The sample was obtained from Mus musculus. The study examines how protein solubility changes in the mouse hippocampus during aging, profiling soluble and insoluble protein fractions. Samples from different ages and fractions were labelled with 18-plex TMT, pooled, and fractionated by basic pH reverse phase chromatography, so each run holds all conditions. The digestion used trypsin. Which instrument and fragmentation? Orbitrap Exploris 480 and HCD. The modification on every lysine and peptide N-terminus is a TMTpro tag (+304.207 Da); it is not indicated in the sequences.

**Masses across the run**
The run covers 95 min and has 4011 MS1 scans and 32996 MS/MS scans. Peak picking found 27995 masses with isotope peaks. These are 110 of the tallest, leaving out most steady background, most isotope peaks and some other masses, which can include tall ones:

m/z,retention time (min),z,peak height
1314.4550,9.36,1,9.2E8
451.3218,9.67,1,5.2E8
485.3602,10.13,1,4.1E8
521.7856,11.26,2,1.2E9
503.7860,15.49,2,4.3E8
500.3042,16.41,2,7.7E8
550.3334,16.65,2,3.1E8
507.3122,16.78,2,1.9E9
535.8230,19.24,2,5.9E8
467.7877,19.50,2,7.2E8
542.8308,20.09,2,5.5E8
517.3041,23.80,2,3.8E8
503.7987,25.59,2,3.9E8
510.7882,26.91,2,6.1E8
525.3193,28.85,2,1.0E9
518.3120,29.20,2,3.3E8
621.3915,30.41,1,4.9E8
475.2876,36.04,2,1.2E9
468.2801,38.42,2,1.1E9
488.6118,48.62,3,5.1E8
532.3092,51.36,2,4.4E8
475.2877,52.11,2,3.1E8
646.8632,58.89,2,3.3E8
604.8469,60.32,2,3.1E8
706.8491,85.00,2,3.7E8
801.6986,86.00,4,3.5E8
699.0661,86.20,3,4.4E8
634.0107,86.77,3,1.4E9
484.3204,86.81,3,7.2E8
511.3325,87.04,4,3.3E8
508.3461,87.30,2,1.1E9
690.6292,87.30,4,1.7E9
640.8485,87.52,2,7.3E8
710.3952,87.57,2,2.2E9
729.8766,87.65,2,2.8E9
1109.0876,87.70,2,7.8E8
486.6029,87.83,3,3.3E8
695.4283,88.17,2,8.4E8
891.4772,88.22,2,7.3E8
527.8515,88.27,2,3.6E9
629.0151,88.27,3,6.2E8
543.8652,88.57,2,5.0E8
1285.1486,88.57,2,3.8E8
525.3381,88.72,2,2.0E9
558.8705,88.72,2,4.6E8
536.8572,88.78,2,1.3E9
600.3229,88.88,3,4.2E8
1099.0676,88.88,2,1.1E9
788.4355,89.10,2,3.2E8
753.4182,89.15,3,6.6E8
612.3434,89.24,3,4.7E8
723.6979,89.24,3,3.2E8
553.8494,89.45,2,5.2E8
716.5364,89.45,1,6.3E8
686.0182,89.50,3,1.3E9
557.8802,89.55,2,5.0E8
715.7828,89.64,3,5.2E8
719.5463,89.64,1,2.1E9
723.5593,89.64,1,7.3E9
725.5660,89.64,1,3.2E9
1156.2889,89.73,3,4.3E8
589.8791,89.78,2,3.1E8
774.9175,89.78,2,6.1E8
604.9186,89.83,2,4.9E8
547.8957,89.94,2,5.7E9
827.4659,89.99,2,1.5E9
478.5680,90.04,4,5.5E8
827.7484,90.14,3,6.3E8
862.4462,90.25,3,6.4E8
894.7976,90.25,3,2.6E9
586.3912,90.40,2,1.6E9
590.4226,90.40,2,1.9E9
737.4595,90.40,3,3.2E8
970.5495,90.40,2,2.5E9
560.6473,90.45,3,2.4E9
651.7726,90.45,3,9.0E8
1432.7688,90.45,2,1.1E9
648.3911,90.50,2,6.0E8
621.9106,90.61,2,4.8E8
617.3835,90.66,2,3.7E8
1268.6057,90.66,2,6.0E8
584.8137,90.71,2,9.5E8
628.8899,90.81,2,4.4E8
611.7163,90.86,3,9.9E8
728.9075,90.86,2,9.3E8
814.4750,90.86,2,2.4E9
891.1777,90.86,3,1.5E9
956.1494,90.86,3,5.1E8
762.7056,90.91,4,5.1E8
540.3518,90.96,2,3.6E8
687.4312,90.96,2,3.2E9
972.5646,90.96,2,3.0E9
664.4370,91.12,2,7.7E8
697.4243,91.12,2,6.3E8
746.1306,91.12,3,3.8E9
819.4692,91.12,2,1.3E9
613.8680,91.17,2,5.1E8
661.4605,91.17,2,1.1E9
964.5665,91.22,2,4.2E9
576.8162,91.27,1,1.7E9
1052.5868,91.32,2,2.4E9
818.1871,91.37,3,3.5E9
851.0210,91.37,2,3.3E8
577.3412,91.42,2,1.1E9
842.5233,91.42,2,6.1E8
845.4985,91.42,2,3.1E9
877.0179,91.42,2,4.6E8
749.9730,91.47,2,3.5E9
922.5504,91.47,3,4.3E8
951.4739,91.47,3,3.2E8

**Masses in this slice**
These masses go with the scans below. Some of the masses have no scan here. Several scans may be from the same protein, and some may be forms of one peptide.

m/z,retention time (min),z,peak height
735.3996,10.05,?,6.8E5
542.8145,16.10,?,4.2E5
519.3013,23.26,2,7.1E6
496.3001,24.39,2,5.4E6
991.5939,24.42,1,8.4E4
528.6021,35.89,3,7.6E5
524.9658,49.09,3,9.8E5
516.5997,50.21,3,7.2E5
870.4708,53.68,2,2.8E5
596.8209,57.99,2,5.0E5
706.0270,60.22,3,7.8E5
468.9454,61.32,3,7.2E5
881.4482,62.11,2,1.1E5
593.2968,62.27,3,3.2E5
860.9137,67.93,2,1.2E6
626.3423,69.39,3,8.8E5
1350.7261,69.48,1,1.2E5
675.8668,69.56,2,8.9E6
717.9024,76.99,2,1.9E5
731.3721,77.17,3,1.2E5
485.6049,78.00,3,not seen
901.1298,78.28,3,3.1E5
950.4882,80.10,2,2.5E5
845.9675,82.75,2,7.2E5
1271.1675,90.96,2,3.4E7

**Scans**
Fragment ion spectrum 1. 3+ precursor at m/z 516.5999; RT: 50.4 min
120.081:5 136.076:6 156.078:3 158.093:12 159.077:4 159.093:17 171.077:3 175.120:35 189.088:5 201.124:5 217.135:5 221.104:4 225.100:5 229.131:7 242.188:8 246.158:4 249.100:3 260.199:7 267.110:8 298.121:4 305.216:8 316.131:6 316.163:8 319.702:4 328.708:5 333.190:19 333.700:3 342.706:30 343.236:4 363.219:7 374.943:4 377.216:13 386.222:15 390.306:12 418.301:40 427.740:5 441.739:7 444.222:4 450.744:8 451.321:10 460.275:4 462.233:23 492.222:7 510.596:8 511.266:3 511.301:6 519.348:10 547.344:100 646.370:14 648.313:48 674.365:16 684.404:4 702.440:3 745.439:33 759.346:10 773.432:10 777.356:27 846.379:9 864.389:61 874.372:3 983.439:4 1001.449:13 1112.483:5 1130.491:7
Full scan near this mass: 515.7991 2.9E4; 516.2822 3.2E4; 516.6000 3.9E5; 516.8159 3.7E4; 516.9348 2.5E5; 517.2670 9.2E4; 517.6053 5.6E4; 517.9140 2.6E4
Possible sequences:
- LEHSEWESAR	99%
Source protein: Golgb1 protein (Golgb1, B2RWW2)
Labelled peaks: 158.093 (y1-17), 159.077 (int. SA), 159.093 (imm(W)), 175.120 (y1), 225.100 (int. HS), 229.131 (y2-17), 246.158 (y2), 249.100 (int. EH-18), 267.110 (int. EH), 298.121 (int. EW-18), 305.216 (whole tag), 316.131 (int. EW), 316.163 (y3-17), 333.190 (y3), 333.700 (b3-18^2+), 342.706 (b3^2+), 377.216 (b4-18^2+), 386.222 (b4^2+), 390.306 (a1), 418.301 (b1), 441.739 (b5-18^2+), 444.222 (y4-18), 450.744 (b5^2+), 462.233 (y4), 492.222 (y8-18^2+), 510.596 (precursor-18^3+), 519.348 (a2), 547.344 (b2), 648.313 (y5), 684.404 (b3), 759.346 (y6-18), 777.356 (y6), 846.379 (y7-18), 864.389 (y7), 983.439 (y8-18), 1001.449 (y8), 1112.483 (y9-18), 1130.491 (y9)

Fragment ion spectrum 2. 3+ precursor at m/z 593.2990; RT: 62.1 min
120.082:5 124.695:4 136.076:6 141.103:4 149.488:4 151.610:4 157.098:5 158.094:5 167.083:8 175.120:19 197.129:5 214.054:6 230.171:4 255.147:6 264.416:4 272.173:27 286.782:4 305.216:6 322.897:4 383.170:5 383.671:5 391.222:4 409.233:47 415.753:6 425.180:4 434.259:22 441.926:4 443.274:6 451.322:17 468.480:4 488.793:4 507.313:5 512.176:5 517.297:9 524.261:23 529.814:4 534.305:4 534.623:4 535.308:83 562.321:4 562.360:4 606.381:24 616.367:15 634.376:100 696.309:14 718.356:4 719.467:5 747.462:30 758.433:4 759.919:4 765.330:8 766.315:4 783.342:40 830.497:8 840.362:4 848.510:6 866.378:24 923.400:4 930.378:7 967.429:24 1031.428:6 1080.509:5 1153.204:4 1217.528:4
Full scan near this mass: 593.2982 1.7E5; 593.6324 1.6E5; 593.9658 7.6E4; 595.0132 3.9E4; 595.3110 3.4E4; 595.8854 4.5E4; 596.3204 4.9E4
Possible sequences:
- ETVITM[+15.9949]SGDDHPR	99%
Source protein: Prolow-density lipoprotein receptor-related protein 1 (Lrp1, Q91ZX7)
Labelled peaks: 158.094 (y1-17), 175.120 (y1), 255.147 (y2-17), 272.173 (y2), 305.216 (whole tag), 383.170 (y7-18^2+), 391.222 (y3-18), 409.233 (y3), 434.259 (b1), 507.313 (a2), 517.297 (b2-18), 524.261 (y4), 535.308 (b2), 606.381 (a3), 616.367 (b3-18), 634.376 (b3), 696.309 (y6), 719.467 (a4), 747.462 (b4), 765.330 (y7-18), 766.315 (y7-17), 783.342 (y7), 830.497 (b5-18), 848.510 (b5), 866.378 (y8-64), 930.378 (y8), 967.429 (y9-64), 1031.428 (y9), 1080.509 (y10-64)

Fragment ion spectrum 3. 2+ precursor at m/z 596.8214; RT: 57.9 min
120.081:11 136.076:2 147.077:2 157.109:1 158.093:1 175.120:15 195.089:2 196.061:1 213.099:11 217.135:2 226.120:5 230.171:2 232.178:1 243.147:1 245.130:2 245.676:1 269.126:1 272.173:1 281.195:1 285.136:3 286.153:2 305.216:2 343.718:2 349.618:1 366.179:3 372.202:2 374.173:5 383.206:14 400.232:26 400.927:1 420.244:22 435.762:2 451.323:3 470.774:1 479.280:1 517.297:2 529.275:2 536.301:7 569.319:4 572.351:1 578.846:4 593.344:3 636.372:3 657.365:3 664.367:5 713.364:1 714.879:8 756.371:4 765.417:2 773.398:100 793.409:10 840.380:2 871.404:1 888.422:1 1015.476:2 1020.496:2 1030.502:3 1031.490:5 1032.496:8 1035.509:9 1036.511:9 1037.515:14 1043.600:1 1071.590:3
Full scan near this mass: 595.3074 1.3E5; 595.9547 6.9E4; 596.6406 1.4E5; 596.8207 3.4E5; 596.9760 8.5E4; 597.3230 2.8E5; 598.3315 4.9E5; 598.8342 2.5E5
Possible sequences:
- DPFEPQR	90%
Source protein: RAB6-interacting golgin (Gorab, Q8BRM2)
Labelled peaks: 120.081 (imm(F)), 157.109 (y1-18), 158.093 (y1-17), 175.120 (y1), 217.135 (int. PF-28), 226.120 (int. PQ), 245.130 (int. PF), 286.153 (y2-17), 305.216 (whole tag), 374.173 (int. PFE), 383.206 (y3-17), 400.232 (y3), 420.244 (b1), 517.297 (b2), 529.275 (y4), 636.372 (a3), 664.367 (b3), 756.371 (y6-17), 765.417 (a4), 773.398 (y6), 793.409 (b4)

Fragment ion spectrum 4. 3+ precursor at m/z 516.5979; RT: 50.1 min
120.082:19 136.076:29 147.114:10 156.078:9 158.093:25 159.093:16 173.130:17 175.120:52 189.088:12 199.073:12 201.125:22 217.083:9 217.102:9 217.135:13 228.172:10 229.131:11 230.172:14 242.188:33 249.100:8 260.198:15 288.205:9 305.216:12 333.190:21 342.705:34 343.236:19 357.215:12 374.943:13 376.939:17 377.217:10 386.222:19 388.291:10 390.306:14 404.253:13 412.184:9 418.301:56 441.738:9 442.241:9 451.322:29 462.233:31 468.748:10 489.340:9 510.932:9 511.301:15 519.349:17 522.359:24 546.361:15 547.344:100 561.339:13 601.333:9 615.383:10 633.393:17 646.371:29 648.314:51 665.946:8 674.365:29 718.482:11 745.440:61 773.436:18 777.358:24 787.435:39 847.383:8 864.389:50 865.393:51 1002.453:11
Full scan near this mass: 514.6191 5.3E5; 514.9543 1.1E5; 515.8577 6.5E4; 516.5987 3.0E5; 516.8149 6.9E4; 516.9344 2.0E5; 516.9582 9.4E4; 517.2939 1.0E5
The same precursor as scan 1 and at about the same time. Recurring here: that scan's b3^2+, b4^2+, y1, y3, y4, y5, y6 and y7.
Possible sequences:
- LEHSEWESAR	99%
Source protein: Golgb1 protein (Golgb1, B2RWW2)
Labelled peaks: 158.093 (y1-17), 159.093 (imm(W)), 175.120 (y1), 189.088 (int. SE-28), 199.073 (int. SE-18), 217.083 (int. SE), 229.131 (y2-17), 305.216 (whole tag), 333.190 (y3), 342.705 (b3^2+), 377.217 (b4-18^2+), 386.222 (b4^2+), 390.306 (a1), 418.301 (b1), 441.738 (b5-18^2+), 442.241 (b5-18^2+ M+1), 462.233 (y4), 519.349 (a2), 547.344 (b2), 648.314 (y5), 777.358 (y6), 864.389 (y7), 865.393 (y7 M+1)

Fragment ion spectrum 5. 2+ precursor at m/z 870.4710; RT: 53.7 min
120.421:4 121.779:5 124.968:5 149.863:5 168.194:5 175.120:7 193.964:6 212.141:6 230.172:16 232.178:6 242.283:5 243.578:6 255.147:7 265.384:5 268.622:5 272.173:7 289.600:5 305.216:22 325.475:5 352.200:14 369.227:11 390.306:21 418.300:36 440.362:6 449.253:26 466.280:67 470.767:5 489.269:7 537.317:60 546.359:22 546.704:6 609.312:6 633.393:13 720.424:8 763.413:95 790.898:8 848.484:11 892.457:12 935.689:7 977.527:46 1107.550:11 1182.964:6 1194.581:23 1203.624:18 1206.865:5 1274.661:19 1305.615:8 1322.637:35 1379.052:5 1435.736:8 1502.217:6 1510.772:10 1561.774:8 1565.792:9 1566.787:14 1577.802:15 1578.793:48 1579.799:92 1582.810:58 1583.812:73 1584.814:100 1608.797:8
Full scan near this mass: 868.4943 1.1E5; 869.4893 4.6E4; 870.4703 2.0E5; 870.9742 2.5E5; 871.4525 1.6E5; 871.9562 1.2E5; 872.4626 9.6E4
Possible sequences:
- LQSSQEPEAPPPR	99%
Source protein: Melanoma-associated antigen D1 (Maged2, Q9ER67)
Labelled peaks: 175.120 (y1), 255.147 (y2-17), 272.173 (y2), 305.216 (whole tag), 352.200 (y3-17), 369.227 (y3), 390.306 (a1), 418.300 (b1), 449.253 (y4-17), 466.280 (y4), 537.317 (y5), 546.359 (b2), 633.393 (b3), 720.424 (b4), 763.413 (y7), 848.484 (b5), 892.457 (y8), 977.527 (b6), 1107.550 (y10), 1194.581 (y11), 1203.624 (b8), 1274.661 (b9), 1305.615 (y12-17), 1322.637 (y12)

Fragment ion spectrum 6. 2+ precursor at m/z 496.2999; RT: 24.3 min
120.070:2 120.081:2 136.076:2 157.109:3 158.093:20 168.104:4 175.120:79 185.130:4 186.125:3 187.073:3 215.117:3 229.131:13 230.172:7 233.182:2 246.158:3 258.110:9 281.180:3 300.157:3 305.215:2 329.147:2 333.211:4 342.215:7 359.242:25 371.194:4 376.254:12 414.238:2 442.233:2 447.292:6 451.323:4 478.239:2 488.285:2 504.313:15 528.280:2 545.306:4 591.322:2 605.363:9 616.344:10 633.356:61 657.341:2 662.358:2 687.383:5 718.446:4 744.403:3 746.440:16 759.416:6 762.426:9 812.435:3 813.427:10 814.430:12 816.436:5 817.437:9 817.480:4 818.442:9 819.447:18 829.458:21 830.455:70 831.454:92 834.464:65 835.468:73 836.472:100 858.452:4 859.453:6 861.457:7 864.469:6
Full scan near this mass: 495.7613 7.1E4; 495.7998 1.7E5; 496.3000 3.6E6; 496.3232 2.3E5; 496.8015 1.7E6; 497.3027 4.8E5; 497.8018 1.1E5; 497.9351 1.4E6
Possible sequences:
- AAGELAR	99%
Source protein: Neuroligin 4-like (Nlgn4l, B0F2B4)
Labelled peaks: 157.109 (y1-18), 158.093 (y1-17), 175.120 (y1), 229.131 (y2-17), 246.158 (y2), 258.110 (int. AGE), 300.157 (int. GEL), 305.215 (whole tag), 342.215 (y3-17), 359.242 (y3), 371.194 (int. AGEL), 376.254 (b1), 447.292 (b2), 488.285 (y4), 504.313 (b3), 528.280 (y5-17), 545.306 (y5), 605.363 (a4), 616.344 (y6), 633.356 (b4), 718.446 (a5), 746.440 (b5), 817.480 (b6)

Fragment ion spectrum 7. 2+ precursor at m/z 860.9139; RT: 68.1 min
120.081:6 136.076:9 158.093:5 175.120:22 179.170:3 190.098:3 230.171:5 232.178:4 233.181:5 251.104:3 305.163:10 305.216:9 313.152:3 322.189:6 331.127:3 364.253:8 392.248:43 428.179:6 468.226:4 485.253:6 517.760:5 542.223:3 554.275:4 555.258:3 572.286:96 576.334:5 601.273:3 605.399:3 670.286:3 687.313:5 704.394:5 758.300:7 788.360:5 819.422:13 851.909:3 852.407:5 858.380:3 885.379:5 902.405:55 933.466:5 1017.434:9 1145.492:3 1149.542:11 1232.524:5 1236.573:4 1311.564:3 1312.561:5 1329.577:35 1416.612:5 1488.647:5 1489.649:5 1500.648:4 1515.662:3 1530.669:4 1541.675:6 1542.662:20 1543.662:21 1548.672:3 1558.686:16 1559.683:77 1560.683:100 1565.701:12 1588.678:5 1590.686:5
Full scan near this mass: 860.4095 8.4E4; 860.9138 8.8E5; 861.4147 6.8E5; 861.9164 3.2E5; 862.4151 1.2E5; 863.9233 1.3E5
Possible sequences:
- SPSQDNTDSYFR	99%
Source protein: RAS protein activator like 2 (Rasal2, E9PW37)
Labelled peaks: 120.081 (imm(F)), 136.076 (imm(Y)), 158.093 (y1-17), 175.120 (y1), 251.104 (int. SY), 305.163 (y2-17), 305.216 (whole tag), 313.152 (int. PSQ), 322.189 (y2), 331.127 (int. SQD), 364.253 (a1), 392.248 (b1), 428.179 (int. PSQD), 468.226 (y3-17), 485.253 (y3), 542.223 (int. PSQDN), 554.275 (y4-18), 555.258 (y4-17), 572.286 (y4), 576.334 (b3), 670.286 (y5-17), 687.313 (y5), 704.394 (b4), 788.360 (y6), 819.422 (b5), 851.909 (precursor-18^2+), 852.407 (precursor-17^2+), 885.379 (y7-17), 902.405 (y7), 933.466 (b6), 1017.434 (y8), 1145.492 (y9), 1149.542 (b8), 1232.524 (y10), 1236.573 (b9), 1311.564 (y11-18), 1312.561 (y11-17), 1329.577 (y11)

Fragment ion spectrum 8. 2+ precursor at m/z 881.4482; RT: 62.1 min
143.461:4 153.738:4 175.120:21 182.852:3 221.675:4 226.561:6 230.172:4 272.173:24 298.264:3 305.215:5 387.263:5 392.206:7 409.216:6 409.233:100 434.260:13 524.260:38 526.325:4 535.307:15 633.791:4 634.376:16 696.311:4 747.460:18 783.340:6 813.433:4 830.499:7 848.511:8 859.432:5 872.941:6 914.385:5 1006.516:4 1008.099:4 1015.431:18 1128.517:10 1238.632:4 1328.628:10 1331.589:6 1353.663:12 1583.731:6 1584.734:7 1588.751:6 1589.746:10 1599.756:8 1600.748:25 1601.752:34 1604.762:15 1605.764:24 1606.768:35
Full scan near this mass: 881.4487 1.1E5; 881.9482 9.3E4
Against scan 2, this peptide measures about 15.99 Da lighter. The peaks in common include scan 2's b4, b5, y1, y2, y3, y4, y6 and y7. Moved by the same mass: scan 2's y8 to 914.385, y9 to 1015.431.
Possible sequences:
- ETVITMSGDDHPR	99%
Source protein: Prolow-density lipoprotein receptor-related protein 1 (Lrp1, Q91ZX7)
Labelled peaks: 175.120 (y1), 272.173 (y2), 305.215 (whole tag), 392.206 (y3-17), 409.233 (y3), 434.260 (b1), 524.260 (y4), 535.307 (b2), 634.376 (b3), 696.311 (y6), 747.460 (b4), 783.340 (y7), 830.499 (b5-18), 848.511 (b5), 872.941 (precursor-17^2+), 914.385 (y8), 1015.431 (y9), 1128.517 (y10), 1238.632 (b9), 1328.628 (y12), 1353.663 (b10)

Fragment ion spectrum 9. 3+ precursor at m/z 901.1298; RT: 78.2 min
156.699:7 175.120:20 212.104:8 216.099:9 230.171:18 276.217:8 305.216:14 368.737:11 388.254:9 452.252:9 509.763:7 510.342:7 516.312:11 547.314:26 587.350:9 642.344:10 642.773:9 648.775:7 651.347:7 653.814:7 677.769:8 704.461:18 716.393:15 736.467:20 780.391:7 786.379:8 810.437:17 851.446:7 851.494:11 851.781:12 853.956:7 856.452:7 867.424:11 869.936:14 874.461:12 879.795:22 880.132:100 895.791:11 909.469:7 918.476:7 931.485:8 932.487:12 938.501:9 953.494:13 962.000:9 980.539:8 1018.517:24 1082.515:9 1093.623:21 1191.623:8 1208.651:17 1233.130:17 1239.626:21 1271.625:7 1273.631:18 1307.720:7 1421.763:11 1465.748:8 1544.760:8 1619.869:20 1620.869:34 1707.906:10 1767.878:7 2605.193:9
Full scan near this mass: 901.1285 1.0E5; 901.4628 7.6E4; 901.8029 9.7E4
Possible sequences:
- M[+15.9949]QAESQSPTNVDLEDKER	99%
Source protein: 182 kDa tankyrase-1-binding protein (Tnks1bp1, P58871)
Labelled peaks: 175.120 (y1), 305.216 (whole tag), 368.737 (y3^2+), 452.252 (b1), 516.312 (b2-64), 547.314 (y6^2+), 587.350 (b3-64), 651.347 (b3), 716.393 (b4-64), 736.467 (y3), 780.391 (b4), 810.437 (y11^2+), 851.494 (y4), 853.956 (y12^2+), 867.424 (b5), 879.795 (precursor-64^3+), 909.469 (y13-17^2+), 931.485 (b6-64), 980.539 (y5), 1018.517 (b7-64), 1082.515 (b7), 1093.623 (y6), 1191.623 (y7-17), 1208.651 (y7), 1307.720 (y8), 1421.763 (y9), 1544.760 (b12-64), 1619.869 (y11), 1620.869 (y11 M+1)

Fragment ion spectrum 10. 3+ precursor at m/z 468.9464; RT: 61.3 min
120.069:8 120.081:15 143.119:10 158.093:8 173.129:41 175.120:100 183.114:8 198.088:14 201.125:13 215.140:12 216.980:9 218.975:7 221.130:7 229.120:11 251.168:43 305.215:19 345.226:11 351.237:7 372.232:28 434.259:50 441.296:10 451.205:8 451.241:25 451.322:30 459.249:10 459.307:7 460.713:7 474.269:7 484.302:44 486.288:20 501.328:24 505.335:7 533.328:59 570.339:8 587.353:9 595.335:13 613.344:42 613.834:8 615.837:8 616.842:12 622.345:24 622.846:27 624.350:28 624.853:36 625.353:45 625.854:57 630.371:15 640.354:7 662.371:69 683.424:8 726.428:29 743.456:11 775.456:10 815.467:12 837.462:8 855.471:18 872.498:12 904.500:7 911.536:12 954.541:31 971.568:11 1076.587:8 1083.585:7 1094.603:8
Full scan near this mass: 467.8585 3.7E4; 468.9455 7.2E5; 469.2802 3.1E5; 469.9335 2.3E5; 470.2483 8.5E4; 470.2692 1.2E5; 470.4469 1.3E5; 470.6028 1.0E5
Possible sequences:
- EVELEGIRR	99%
Source protein: Golgb1 protein (Golgb1, B2RWW2)
Labelled peaks: 158.093 (y1-17), 175.120 (y1), 201.125 (int. VE-28), 229.120 (int. VE), 251.168 (y4^2+), 305.215 (whole tag), 372.232 (y6^2+), 434.259 (b1), 484.302 (y4-17), 486.288 (y8^2+), 501.328 (y4), 505.335 (a2), 533.328 (b2), 613.344 (y5-17), 630.371 (y5), 662.371 (b3), 726.428 (y6-17), 743.456 (y6), 775.456 (b4), 855.471 (y7-17), 872.498 (y7), 904.500 (b5), 954.541 (y8-17), 971.568 (y8)

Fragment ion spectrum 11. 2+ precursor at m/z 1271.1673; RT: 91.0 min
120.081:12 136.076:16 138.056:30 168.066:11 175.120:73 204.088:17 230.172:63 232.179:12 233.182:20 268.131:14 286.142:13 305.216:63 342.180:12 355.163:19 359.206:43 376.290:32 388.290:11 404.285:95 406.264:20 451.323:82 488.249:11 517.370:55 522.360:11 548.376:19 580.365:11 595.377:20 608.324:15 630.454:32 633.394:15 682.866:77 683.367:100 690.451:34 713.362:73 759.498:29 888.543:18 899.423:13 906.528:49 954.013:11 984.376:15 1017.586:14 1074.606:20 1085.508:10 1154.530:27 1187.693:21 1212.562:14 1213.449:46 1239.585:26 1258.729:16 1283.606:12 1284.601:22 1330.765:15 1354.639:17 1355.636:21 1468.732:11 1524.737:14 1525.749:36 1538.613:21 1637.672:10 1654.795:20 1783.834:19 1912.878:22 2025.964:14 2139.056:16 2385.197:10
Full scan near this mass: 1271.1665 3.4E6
Possible sequences:
- VLLEEEGLAAGAGQGEPQEPSR	99%
Source protein: 182 kDa tankyrase-1-binding protein (Tnks1bp1, P58871)
Labelled peaks: 175.120 (y1), 305.216 (whole tag), 342.180 (y3-17), 355.163 (int. EPQ), 359.206 (y3), 376.290 (a1), 404.285 (b1), 488.249 (y4), 517.370 (b2), 630.454 (b3), 713.362 (y6), 759.498 (b4), 888.543 (b5), 899.423 (y8), 1017.586 (b6), 1074.606 (b7), 1187.693 (b8), 1212.562 (y12), 1258.729 (b9), 1283.606 (y13), 1354.639 (y14), 1355.636 (y14 M+1), 1524.737 (y16)

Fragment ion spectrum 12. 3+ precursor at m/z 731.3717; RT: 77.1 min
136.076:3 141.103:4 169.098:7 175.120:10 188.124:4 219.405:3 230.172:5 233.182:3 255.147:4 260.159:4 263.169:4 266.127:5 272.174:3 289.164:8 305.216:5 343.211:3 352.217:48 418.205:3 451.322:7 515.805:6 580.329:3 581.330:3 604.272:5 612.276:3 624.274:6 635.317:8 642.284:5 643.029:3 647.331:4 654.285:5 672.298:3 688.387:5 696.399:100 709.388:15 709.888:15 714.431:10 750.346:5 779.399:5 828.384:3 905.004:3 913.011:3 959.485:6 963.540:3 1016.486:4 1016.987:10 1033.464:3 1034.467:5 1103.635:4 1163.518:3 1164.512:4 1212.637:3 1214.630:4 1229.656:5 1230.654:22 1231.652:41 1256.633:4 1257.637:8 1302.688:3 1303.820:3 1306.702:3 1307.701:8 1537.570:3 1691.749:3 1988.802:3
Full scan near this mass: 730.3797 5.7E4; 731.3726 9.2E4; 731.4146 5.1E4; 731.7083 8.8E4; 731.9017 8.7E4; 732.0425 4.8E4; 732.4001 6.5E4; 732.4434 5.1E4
Possible sequences:
- LRVNQDEPADDYEAPR	90%
Source protein: Rho guanine nucleotide exchange factor 4 (Arhgef4, Q7TNR9)
Labelled peaks: 136.076 (imm(Y)), 175.120 (y1), 255.147 (y2-17), 272.174 (y2), 305.216 (whole tag), 343.211 (y3), 515.805 (b6^2+), 580.329 (b7^2+), 635.317 (y5), 750.346 (y6), 779.399 (b11^2+), 1033.464 (y9)

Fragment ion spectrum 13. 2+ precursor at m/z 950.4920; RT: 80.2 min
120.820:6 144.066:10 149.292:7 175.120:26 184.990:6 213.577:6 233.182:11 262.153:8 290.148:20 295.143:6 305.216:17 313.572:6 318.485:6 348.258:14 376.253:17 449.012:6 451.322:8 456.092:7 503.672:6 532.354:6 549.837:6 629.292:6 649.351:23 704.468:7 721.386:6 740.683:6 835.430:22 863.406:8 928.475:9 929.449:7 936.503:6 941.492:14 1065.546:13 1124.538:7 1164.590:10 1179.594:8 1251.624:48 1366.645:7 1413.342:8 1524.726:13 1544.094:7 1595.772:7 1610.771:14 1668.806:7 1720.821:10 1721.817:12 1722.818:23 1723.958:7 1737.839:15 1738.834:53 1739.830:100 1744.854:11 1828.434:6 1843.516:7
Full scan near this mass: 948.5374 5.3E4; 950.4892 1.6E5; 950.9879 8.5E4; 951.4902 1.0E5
Possible sequences:
- ASADSSLENLSTASSR	99%
Source protein: RAS protein activator like 2 (Rasal2, E9PW37)
Labelled peaks: 175.120 (y1), 262.153 (y2), 305.216 (whole tag), 348.258 (a1), 376.253 (b1), 649.351 (b4), 721.386 (y7), 835.430 (y8), 936.503 (b7), 941.492 (precursor-18^2+), 1065.546 (b8), 1164.590 (y11), 1179.594 (b9), 1251.624 (y12), 1366.645 (y13), 1524.726 (y15)

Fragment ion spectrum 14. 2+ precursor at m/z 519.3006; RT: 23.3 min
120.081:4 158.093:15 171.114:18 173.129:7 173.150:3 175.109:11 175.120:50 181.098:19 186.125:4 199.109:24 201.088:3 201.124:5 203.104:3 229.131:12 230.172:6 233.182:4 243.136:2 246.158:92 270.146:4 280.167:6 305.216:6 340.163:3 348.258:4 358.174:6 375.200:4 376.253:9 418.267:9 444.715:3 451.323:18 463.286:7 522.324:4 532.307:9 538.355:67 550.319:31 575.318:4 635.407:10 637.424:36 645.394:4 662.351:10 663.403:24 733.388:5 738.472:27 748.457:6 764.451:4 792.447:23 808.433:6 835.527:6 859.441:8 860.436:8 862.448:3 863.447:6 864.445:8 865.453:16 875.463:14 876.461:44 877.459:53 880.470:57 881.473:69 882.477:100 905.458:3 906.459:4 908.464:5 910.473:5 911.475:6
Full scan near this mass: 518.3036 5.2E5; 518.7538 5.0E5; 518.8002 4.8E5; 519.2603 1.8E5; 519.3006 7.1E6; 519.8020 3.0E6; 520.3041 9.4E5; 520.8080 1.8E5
Possible sequences:
- ASSIEAR	99%
Source protein: Endoplasmic reticulum resident protein 29 (Erp29, P57759)
Labelled peaks: 158.093 (y1-17), 175.120 (y1), 229.131 (y2-17), 246.158 (y2), 305.216 (whole tag), 348.258 (a1), 358.174 (y3-17), 375.200 (y3), 376.253 (b1), 463.286 (b2), 522.324 (a3), 532.307 (b3-18), 550.319 (b3), 575.318 (y5), 635.407 (a4), 645.394 (b4-18), 662.351 (y6), 663.403 (b4), 764.451 (a5), 792.447 (b5)

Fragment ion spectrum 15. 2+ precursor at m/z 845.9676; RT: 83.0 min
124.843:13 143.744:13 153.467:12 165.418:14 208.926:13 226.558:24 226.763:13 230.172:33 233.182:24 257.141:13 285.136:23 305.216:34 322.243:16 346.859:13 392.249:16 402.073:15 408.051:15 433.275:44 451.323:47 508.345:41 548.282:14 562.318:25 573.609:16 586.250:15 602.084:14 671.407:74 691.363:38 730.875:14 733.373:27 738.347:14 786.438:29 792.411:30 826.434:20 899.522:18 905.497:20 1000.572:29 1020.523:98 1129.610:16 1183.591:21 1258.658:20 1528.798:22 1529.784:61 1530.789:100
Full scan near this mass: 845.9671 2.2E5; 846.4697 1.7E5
Possible sequences:
- QEETLDYGK	99%
Source protein: Neurogenic differentiation factor 6 (Neurod6, P48986)
Labelled peaks: 305.216 (whole tag), 433.275 (b1), 451.323 (y1), 508.345 (y2), 562.318 (b2), 671.407 (y3), 691.363 (b3), 786.438 (y4), 792.411 (b4), 899.522 (y5), 905.497 (b5), 1000.572 (y6), 1020.523 (b6), 1129.610 (y7), 1183.591 (b7), 1258.658 (y8)

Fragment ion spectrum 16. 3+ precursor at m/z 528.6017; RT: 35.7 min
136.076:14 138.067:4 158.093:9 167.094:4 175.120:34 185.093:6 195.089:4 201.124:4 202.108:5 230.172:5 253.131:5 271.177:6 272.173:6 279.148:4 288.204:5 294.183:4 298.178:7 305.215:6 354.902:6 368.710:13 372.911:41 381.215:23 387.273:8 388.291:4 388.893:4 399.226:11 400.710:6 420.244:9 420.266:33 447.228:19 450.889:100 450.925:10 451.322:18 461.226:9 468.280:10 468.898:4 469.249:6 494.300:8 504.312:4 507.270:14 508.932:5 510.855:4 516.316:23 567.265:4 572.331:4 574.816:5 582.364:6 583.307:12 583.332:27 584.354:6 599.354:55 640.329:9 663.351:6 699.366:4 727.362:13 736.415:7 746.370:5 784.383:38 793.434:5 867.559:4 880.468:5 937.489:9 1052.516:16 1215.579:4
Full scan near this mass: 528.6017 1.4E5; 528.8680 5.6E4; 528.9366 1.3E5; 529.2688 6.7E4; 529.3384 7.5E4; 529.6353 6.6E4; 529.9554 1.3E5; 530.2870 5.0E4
Possible sequences:
- YDGSGHM[+15.9949]EVLR	99%
Source protein: Prolow-density lipoprotein receptor-related protein 1 (Lrp1, Q91ZX7)
Labelled peaks: 136.076 (imm(Y)), 158.093 (y1-17), 175.120 (y1), 271.177 (y2-17), 288.204 (y2), 305.215 (whole tag), 368.710 (y6-64^2+), 387.273 (y3), 400.710 (y6^2+), 461.226 (b6^2+), 468.280 (b1), 507.270 (precursor-64^3+), 516.316 (y4), 583.307 (b2), 599.354 (y5-64), 640.329 (b3), 663.351 (y5), 699.366 (a4), 727.362 (b4), 736.415 (y6-64), 784.383 (b5), 793.434 (y7-64), 880.468 (y8-64), 937.489 (y9-64), 1052.516 (y10-64)

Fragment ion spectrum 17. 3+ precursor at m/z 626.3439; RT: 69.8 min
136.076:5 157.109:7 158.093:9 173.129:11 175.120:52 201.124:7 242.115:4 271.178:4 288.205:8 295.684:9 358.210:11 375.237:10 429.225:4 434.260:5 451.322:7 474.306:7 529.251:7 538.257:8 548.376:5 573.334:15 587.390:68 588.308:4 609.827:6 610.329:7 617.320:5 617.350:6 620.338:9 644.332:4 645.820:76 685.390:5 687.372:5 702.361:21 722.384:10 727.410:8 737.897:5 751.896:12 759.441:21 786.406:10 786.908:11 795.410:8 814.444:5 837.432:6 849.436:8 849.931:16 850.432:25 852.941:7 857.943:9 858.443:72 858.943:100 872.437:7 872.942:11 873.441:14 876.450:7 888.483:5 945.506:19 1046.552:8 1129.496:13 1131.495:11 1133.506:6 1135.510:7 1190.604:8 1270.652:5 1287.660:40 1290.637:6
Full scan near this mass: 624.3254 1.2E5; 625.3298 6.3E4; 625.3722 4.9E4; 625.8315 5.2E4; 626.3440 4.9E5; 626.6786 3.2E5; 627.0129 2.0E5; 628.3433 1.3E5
Possible sequences:
- ERPGSTGEGDLVSLR	99%
Source protein: G protein-regulated inducer of neurite outgrowth 1 (Gprin1, Q3UNH4)
Labelled peaks: 157.109 (y1-18), 158.093 (y1-17), 173.129 (int. SL-28), 175.120 (y1), 201.124 (int. SL), 242.115 (int. PGS), 271.178 (y2-17), 288.205 (y2), 295.684 (b2^2+), 358.210 (y3-17), 375.237 (y3), 434.260 (b1), 474.306 (y4), 573.334 (b2-17), 587.390 (y5), 588.308 (b9^2+), 620.338 (precursor-18^3+), 644.332 (y13^2+), 645.820 (b10^2+), 685.390 (y6-17), 702.361 (b11^2+), 722.384 (y14^2+), 727.410 (b4-17), 751.896 (b12^2+), 759.441 (y7), 786.406 (b13-18^2+), 786.908 (b13-18^2+ M+1), 795.410 (b13^2+), 814.444 (b5-17), 888.483 (y8), 945.506 (y9), 1046.552 (y10), 1190.604 (y12), 1287.660 (y13), 1290.637 (b10)

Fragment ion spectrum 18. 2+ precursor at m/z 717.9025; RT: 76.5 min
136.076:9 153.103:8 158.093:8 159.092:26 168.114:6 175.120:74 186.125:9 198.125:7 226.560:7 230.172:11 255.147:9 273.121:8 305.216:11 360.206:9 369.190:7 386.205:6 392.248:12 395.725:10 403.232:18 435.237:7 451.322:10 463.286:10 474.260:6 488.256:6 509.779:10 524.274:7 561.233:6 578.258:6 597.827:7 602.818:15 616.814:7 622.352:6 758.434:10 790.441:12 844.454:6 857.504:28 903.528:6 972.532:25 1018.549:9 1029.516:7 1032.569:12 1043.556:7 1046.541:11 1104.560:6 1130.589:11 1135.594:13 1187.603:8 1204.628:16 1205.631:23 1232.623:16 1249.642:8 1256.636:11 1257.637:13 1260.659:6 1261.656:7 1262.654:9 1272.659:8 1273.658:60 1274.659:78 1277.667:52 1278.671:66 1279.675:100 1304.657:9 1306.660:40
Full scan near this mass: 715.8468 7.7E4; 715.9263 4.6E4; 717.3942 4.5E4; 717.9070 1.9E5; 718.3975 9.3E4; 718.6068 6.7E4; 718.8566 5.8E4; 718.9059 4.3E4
Possible sequences:
- SAQQALELDR	99%
Source protein: Spliceosome associated factor 3, U4/U6 recycling protein (Sart3, Q9JLI8)
Labelled peaks: 158.093 (y1-17), 175.120 (y1), 273.121 (y2-17), 305.216 (whole tag), 386.205 (y3-17), 392.248 (b1), 403.232 (y3), 463.286 (b2), 790.441 (b5), 844.454 (y7), 903.528 (b6), 1032.569 (b7), 1043.556 (y9)

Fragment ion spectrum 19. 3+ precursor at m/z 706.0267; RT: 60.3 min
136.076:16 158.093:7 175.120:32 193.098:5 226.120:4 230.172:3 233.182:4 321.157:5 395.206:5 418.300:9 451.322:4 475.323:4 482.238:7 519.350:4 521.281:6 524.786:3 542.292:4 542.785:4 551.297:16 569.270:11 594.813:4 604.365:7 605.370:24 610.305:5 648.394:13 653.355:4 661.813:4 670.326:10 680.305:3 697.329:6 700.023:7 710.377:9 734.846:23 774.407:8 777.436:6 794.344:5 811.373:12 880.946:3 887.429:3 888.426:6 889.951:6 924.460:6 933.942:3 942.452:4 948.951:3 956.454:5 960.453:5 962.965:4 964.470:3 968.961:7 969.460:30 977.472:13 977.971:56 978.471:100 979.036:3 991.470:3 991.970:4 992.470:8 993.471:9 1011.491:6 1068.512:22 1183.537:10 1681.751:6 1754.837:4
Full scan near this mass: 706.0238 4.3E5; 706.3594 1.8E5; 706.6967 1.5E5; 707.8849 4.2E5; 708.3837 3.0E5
Possible sequences:
- LTEERDGSLNQSSGYR	99%
Source protein: Tyrosine-protein kinase Fyn (Fyn, P39688)
Labelled peaks: 136.076 (imm(Y)), 158.093 (y1-17), 175.120 (y1), 321.157 (y2-17), 395.206 (y3), 418.300 (b1), 482.238 (y4), 519.350 (b2), 524.786 (b6^2+), 569.270 (y5), 648.394 (b3), 653.355 (b9^2+), 661.813 (y12-17^2+), 670.326 (y12^2+), 680.305 (y6-17), 697.329 (y6), 700.023 (precursor-18^3+), 710.377 (b10^2+), 734.846 (y13^2+), 774.407 (b11^2+), 777.436 (b4), 794.344 (y7-17), 811.373 (y7), 880.946 (b14-18^2+), 889.951 (b14^2+), 924.460 (y8), 962.965 (b15-17^2+), 993.471 (y9-18), 1011.491 (y9), 1068.512 (y10), 1183.537 (y11), 1681.751 (y15-17)

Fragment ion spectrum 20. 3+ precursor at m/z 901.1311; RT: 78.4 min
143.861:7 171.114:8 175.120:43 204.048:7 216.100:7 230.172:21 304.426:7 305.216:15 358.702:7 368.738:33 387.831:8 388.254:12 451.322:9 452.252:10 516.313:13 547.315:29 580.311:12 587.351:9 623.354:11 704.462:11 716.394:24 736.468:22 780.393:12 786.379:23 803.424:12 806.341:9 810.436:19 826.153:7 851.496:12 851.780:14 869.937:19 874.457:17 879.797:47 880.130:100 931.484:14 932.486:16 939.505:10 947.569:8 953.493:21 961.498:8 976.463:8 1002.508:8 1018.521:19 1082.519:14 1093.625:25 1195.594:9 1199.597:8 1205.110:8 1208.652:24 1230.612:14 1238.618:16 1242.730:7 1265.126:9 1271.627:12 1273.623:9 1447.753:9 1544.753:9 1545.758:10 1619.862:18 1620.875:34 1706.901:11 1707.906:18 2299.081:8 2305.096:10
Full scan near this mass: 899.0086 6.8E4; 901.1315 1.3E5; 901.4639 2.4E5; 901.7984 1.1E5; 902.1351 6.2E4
Same precursor as scan 9 and at about the same time. The peaks in common include scan 9's y3, y3^2+, y4, y6, y6^2+, y7, y11 and y11^2+.
Possible sequences:
- M[+15.9949]QAESQSPTNVDLEDKER	99%
Source protein: 182 kDa tankyrase-1-binding protein (Tnks1bp1, P58871)
Labelled peaks: 175.120 (y1), 305.216 (whole tag), 368.738 (y3^2+), 452.252 (b1), 516.313 (b2-64), 547.315 (y6^2+), 580.311 (b2), 587.351 (b3-64), 623.354 (a3), 716.394 (b4-64), 736.468 (y3), 780.393 (b4), 803.424 (b5-64), 810.436 (y11^2+), 851.496 (y4), 879.797 (precursor-64^3+), 880.130 (precursor-64^3+ M+1), 931.484 (b6-64), 932.486 (b6-64 M+1), 961.498 (y14^2+), 1018.521 (b7-64), 1082.519 (b7), 1093.625 (y6), 1208.652 (y7), 1544.753 (b12-64), 1545.758 (b12-64 M+1), 1619.862 (y11), 1620.875 (y11 M+1), 1706.901 (y12), 1707.906 (y12 M+1)

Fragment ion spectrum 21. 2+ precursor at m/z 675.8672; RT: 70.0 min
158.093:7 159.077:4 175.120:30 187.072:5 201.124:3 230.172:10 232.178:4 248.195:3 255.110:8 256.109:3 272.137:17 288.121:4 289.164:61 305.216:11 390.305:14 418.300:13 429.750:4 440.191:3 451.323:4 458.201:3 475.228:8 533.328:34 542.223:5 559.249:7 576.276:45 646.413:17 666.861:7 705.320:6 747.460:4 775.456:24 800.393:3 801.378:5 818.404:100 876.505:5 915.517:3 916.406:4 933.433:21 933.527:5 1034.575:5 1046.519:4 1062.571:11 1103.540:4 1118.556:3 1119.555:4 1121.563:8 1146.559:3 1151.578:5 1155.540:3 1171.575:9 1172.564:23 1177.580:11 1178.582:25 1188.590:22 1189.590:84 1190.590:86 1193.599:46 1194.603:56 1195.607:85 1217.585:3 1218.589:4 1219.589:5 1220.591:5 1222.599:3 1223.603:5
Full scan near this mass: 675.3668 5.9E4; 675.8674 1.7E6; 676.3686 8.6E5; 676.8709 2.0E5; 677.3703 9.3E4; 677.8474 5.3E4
Possible sequences:
- IDLETGENR	99%
Source protein: Prolow-density lipoprotein receptor-related protein 1 (Lrp1, Q91ZX7)
Labelled peaks: 158.093 (y1-17), 159.077 (int. TG), 175.120 (y1), 187.072 (int. GE), 272.137 (y2-17), 288.121 (int. ETG), 289.164 (y2), 305.216 (whole tag), 390.305 (a1), 418.300 (b1), 458.201 (y4-17), 475.228 (y4), 533.328 (b2), 559.249 (y5-17), 576.276 (y5), 646.413 (b3), 666.861 (precursor-18^2+), 705.320 (y6), 747.460 (a4), 775.456 (b4), 800.393 (y7-18), 801.378 (y7-17), 818.404 (y7), 876.505 (b5), 915.517 (b6-18), 916.406 (y8-17), 933.433 (y8), 933.527 (b6), 1034.575 (a7), 1062.571 (b7)

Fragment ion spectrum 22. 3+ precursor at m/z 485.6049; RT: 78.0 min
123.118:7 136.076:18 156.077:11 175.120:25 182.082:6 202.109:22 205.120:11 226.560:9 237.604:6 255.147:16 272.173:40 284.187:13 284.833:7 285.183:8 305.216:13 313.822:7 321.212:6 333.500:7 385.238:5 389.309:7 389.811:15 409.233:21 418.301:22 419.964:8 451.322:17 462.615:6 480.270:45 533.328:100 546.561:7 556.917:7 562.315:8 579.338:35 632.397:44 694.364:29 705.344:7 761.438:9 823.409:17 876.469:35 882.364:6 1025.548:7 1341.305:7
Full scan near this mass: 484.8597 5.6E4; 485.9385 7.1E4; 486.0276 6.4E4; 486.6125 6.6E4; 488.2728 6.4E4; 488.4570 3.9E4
Possible sequences:
- LDVEDVAHPR	99%
Source protein: A kinase anchor protein 11 (Akap11, E9Q777)
Labelled peaks: 175.120 (y1), 205.120 (y3^2+), 255.147 (y2-17), 272.173 (y2), 305.216 (whole tag), 409.233 (y3), 418.301 (b1), 480.270 (y4), 533.328 (b2), 562.315 (y5-17), 579.338 (y5), 632.397 (b3), 694.364 (y6), 761.438 (b4), 823.409 (y7), 876.469 (b5)

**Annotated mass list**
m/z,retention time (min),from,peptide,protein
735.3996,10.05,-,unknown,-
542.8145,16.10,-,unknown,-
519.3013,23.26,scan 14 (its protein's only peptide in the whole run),ASSIEAR,Erp29 (rests on one peptide)
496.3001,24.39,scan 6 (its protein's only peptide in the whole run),AAGELAR,Nlgn4l (rests on one peptide)
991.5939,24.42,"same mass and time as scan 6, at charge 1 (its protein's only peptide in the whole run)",AAGELAR,Nlgn4l (rests on one peptide)
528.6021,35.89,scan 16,YDGSGHM[+15.9949]EVLR,Lrp1
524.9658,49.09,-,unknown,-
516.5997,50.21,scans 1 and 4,LEHSEWESAR,Golgb1
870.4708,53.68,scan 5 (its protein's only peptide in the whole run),LQSSQEPEAPPPR,Maged2 (rests on one peptide)
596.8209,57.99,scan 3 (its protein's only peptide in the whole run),DPFEPQR,Gorab (rests on one peptide)
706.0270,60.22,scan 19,LTEERDGSLNQSSGYR,Fyn
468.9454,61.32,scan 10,EVELEGIRR,Golgb1
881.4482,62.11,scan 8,ETVITMSGDDHPR,Lrp1
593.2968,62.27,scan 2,ETVITM[+15.9949]SGDDHPR,Lrp1
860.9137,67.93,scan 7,SPSQDNTDSYFR,Rasal2
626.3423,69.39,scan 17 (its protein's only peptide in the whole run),ERPGSTGEGDLVSLR,Gprin1 (rests on one peptide)
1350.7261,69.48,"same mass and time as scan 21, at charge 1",IDLETGENR,Lrp1
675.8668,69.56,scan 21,IDLETGENR,Lrp1
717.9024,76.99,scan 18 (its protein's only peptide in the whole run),SAQQALELDR,Sart3 (rests on one peptide)
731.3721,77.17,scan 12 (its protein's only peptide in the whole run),LRVNQDEPADDYEAPR,Arhgef4 (rests on one peptide)
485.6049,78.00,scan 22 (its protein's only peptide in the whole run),LDVEDVAHPR,Akap11 (rests on one peptide)
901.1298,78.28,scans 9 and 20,M[+15.9949]QAESQSPTNVDLEDKER,Tnks1bp1
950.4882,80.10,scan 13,ASADSSLENLSTASSR,Rasal2
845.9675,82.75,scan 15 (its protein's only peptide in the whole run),QEETLDYGK,Neurod6 (rests on one peptide)
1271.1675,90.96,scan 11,VLLEEEGLAAGAGQGEPQEPSR,Tnks1bp1

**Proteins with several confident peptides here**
- Scans 1, 4 and 10: 2 peptides of Golgb1 protein (Golgb1, B2RWW2). These scans cover residues 1064-1072 and 3160-3169 of its 3238 residues.
- Scans 2, 8, 16 and 21: 3 peptides of Prolow-density lipoprotein receptor-related protein 1 (Lrp1, Q91ZX7). These scans cover residues 1464-1474, 2080-2088 and 2324-2336 of its 4545 residues.
- Scans 7 and 13: 2 peptides of RAS protein activator like 2 (Rasal2, E9PW37). These scans cover residues 810-821 and 945-960 of its 1286 residues.
- Scans 9, 11 and 20: 2 peptides of 182 kDa tankyrase-1-binding protein (Tnks1bp1, P58871). These scans cover residues 1057-1074 and 1470-1491 of its 1720 residues.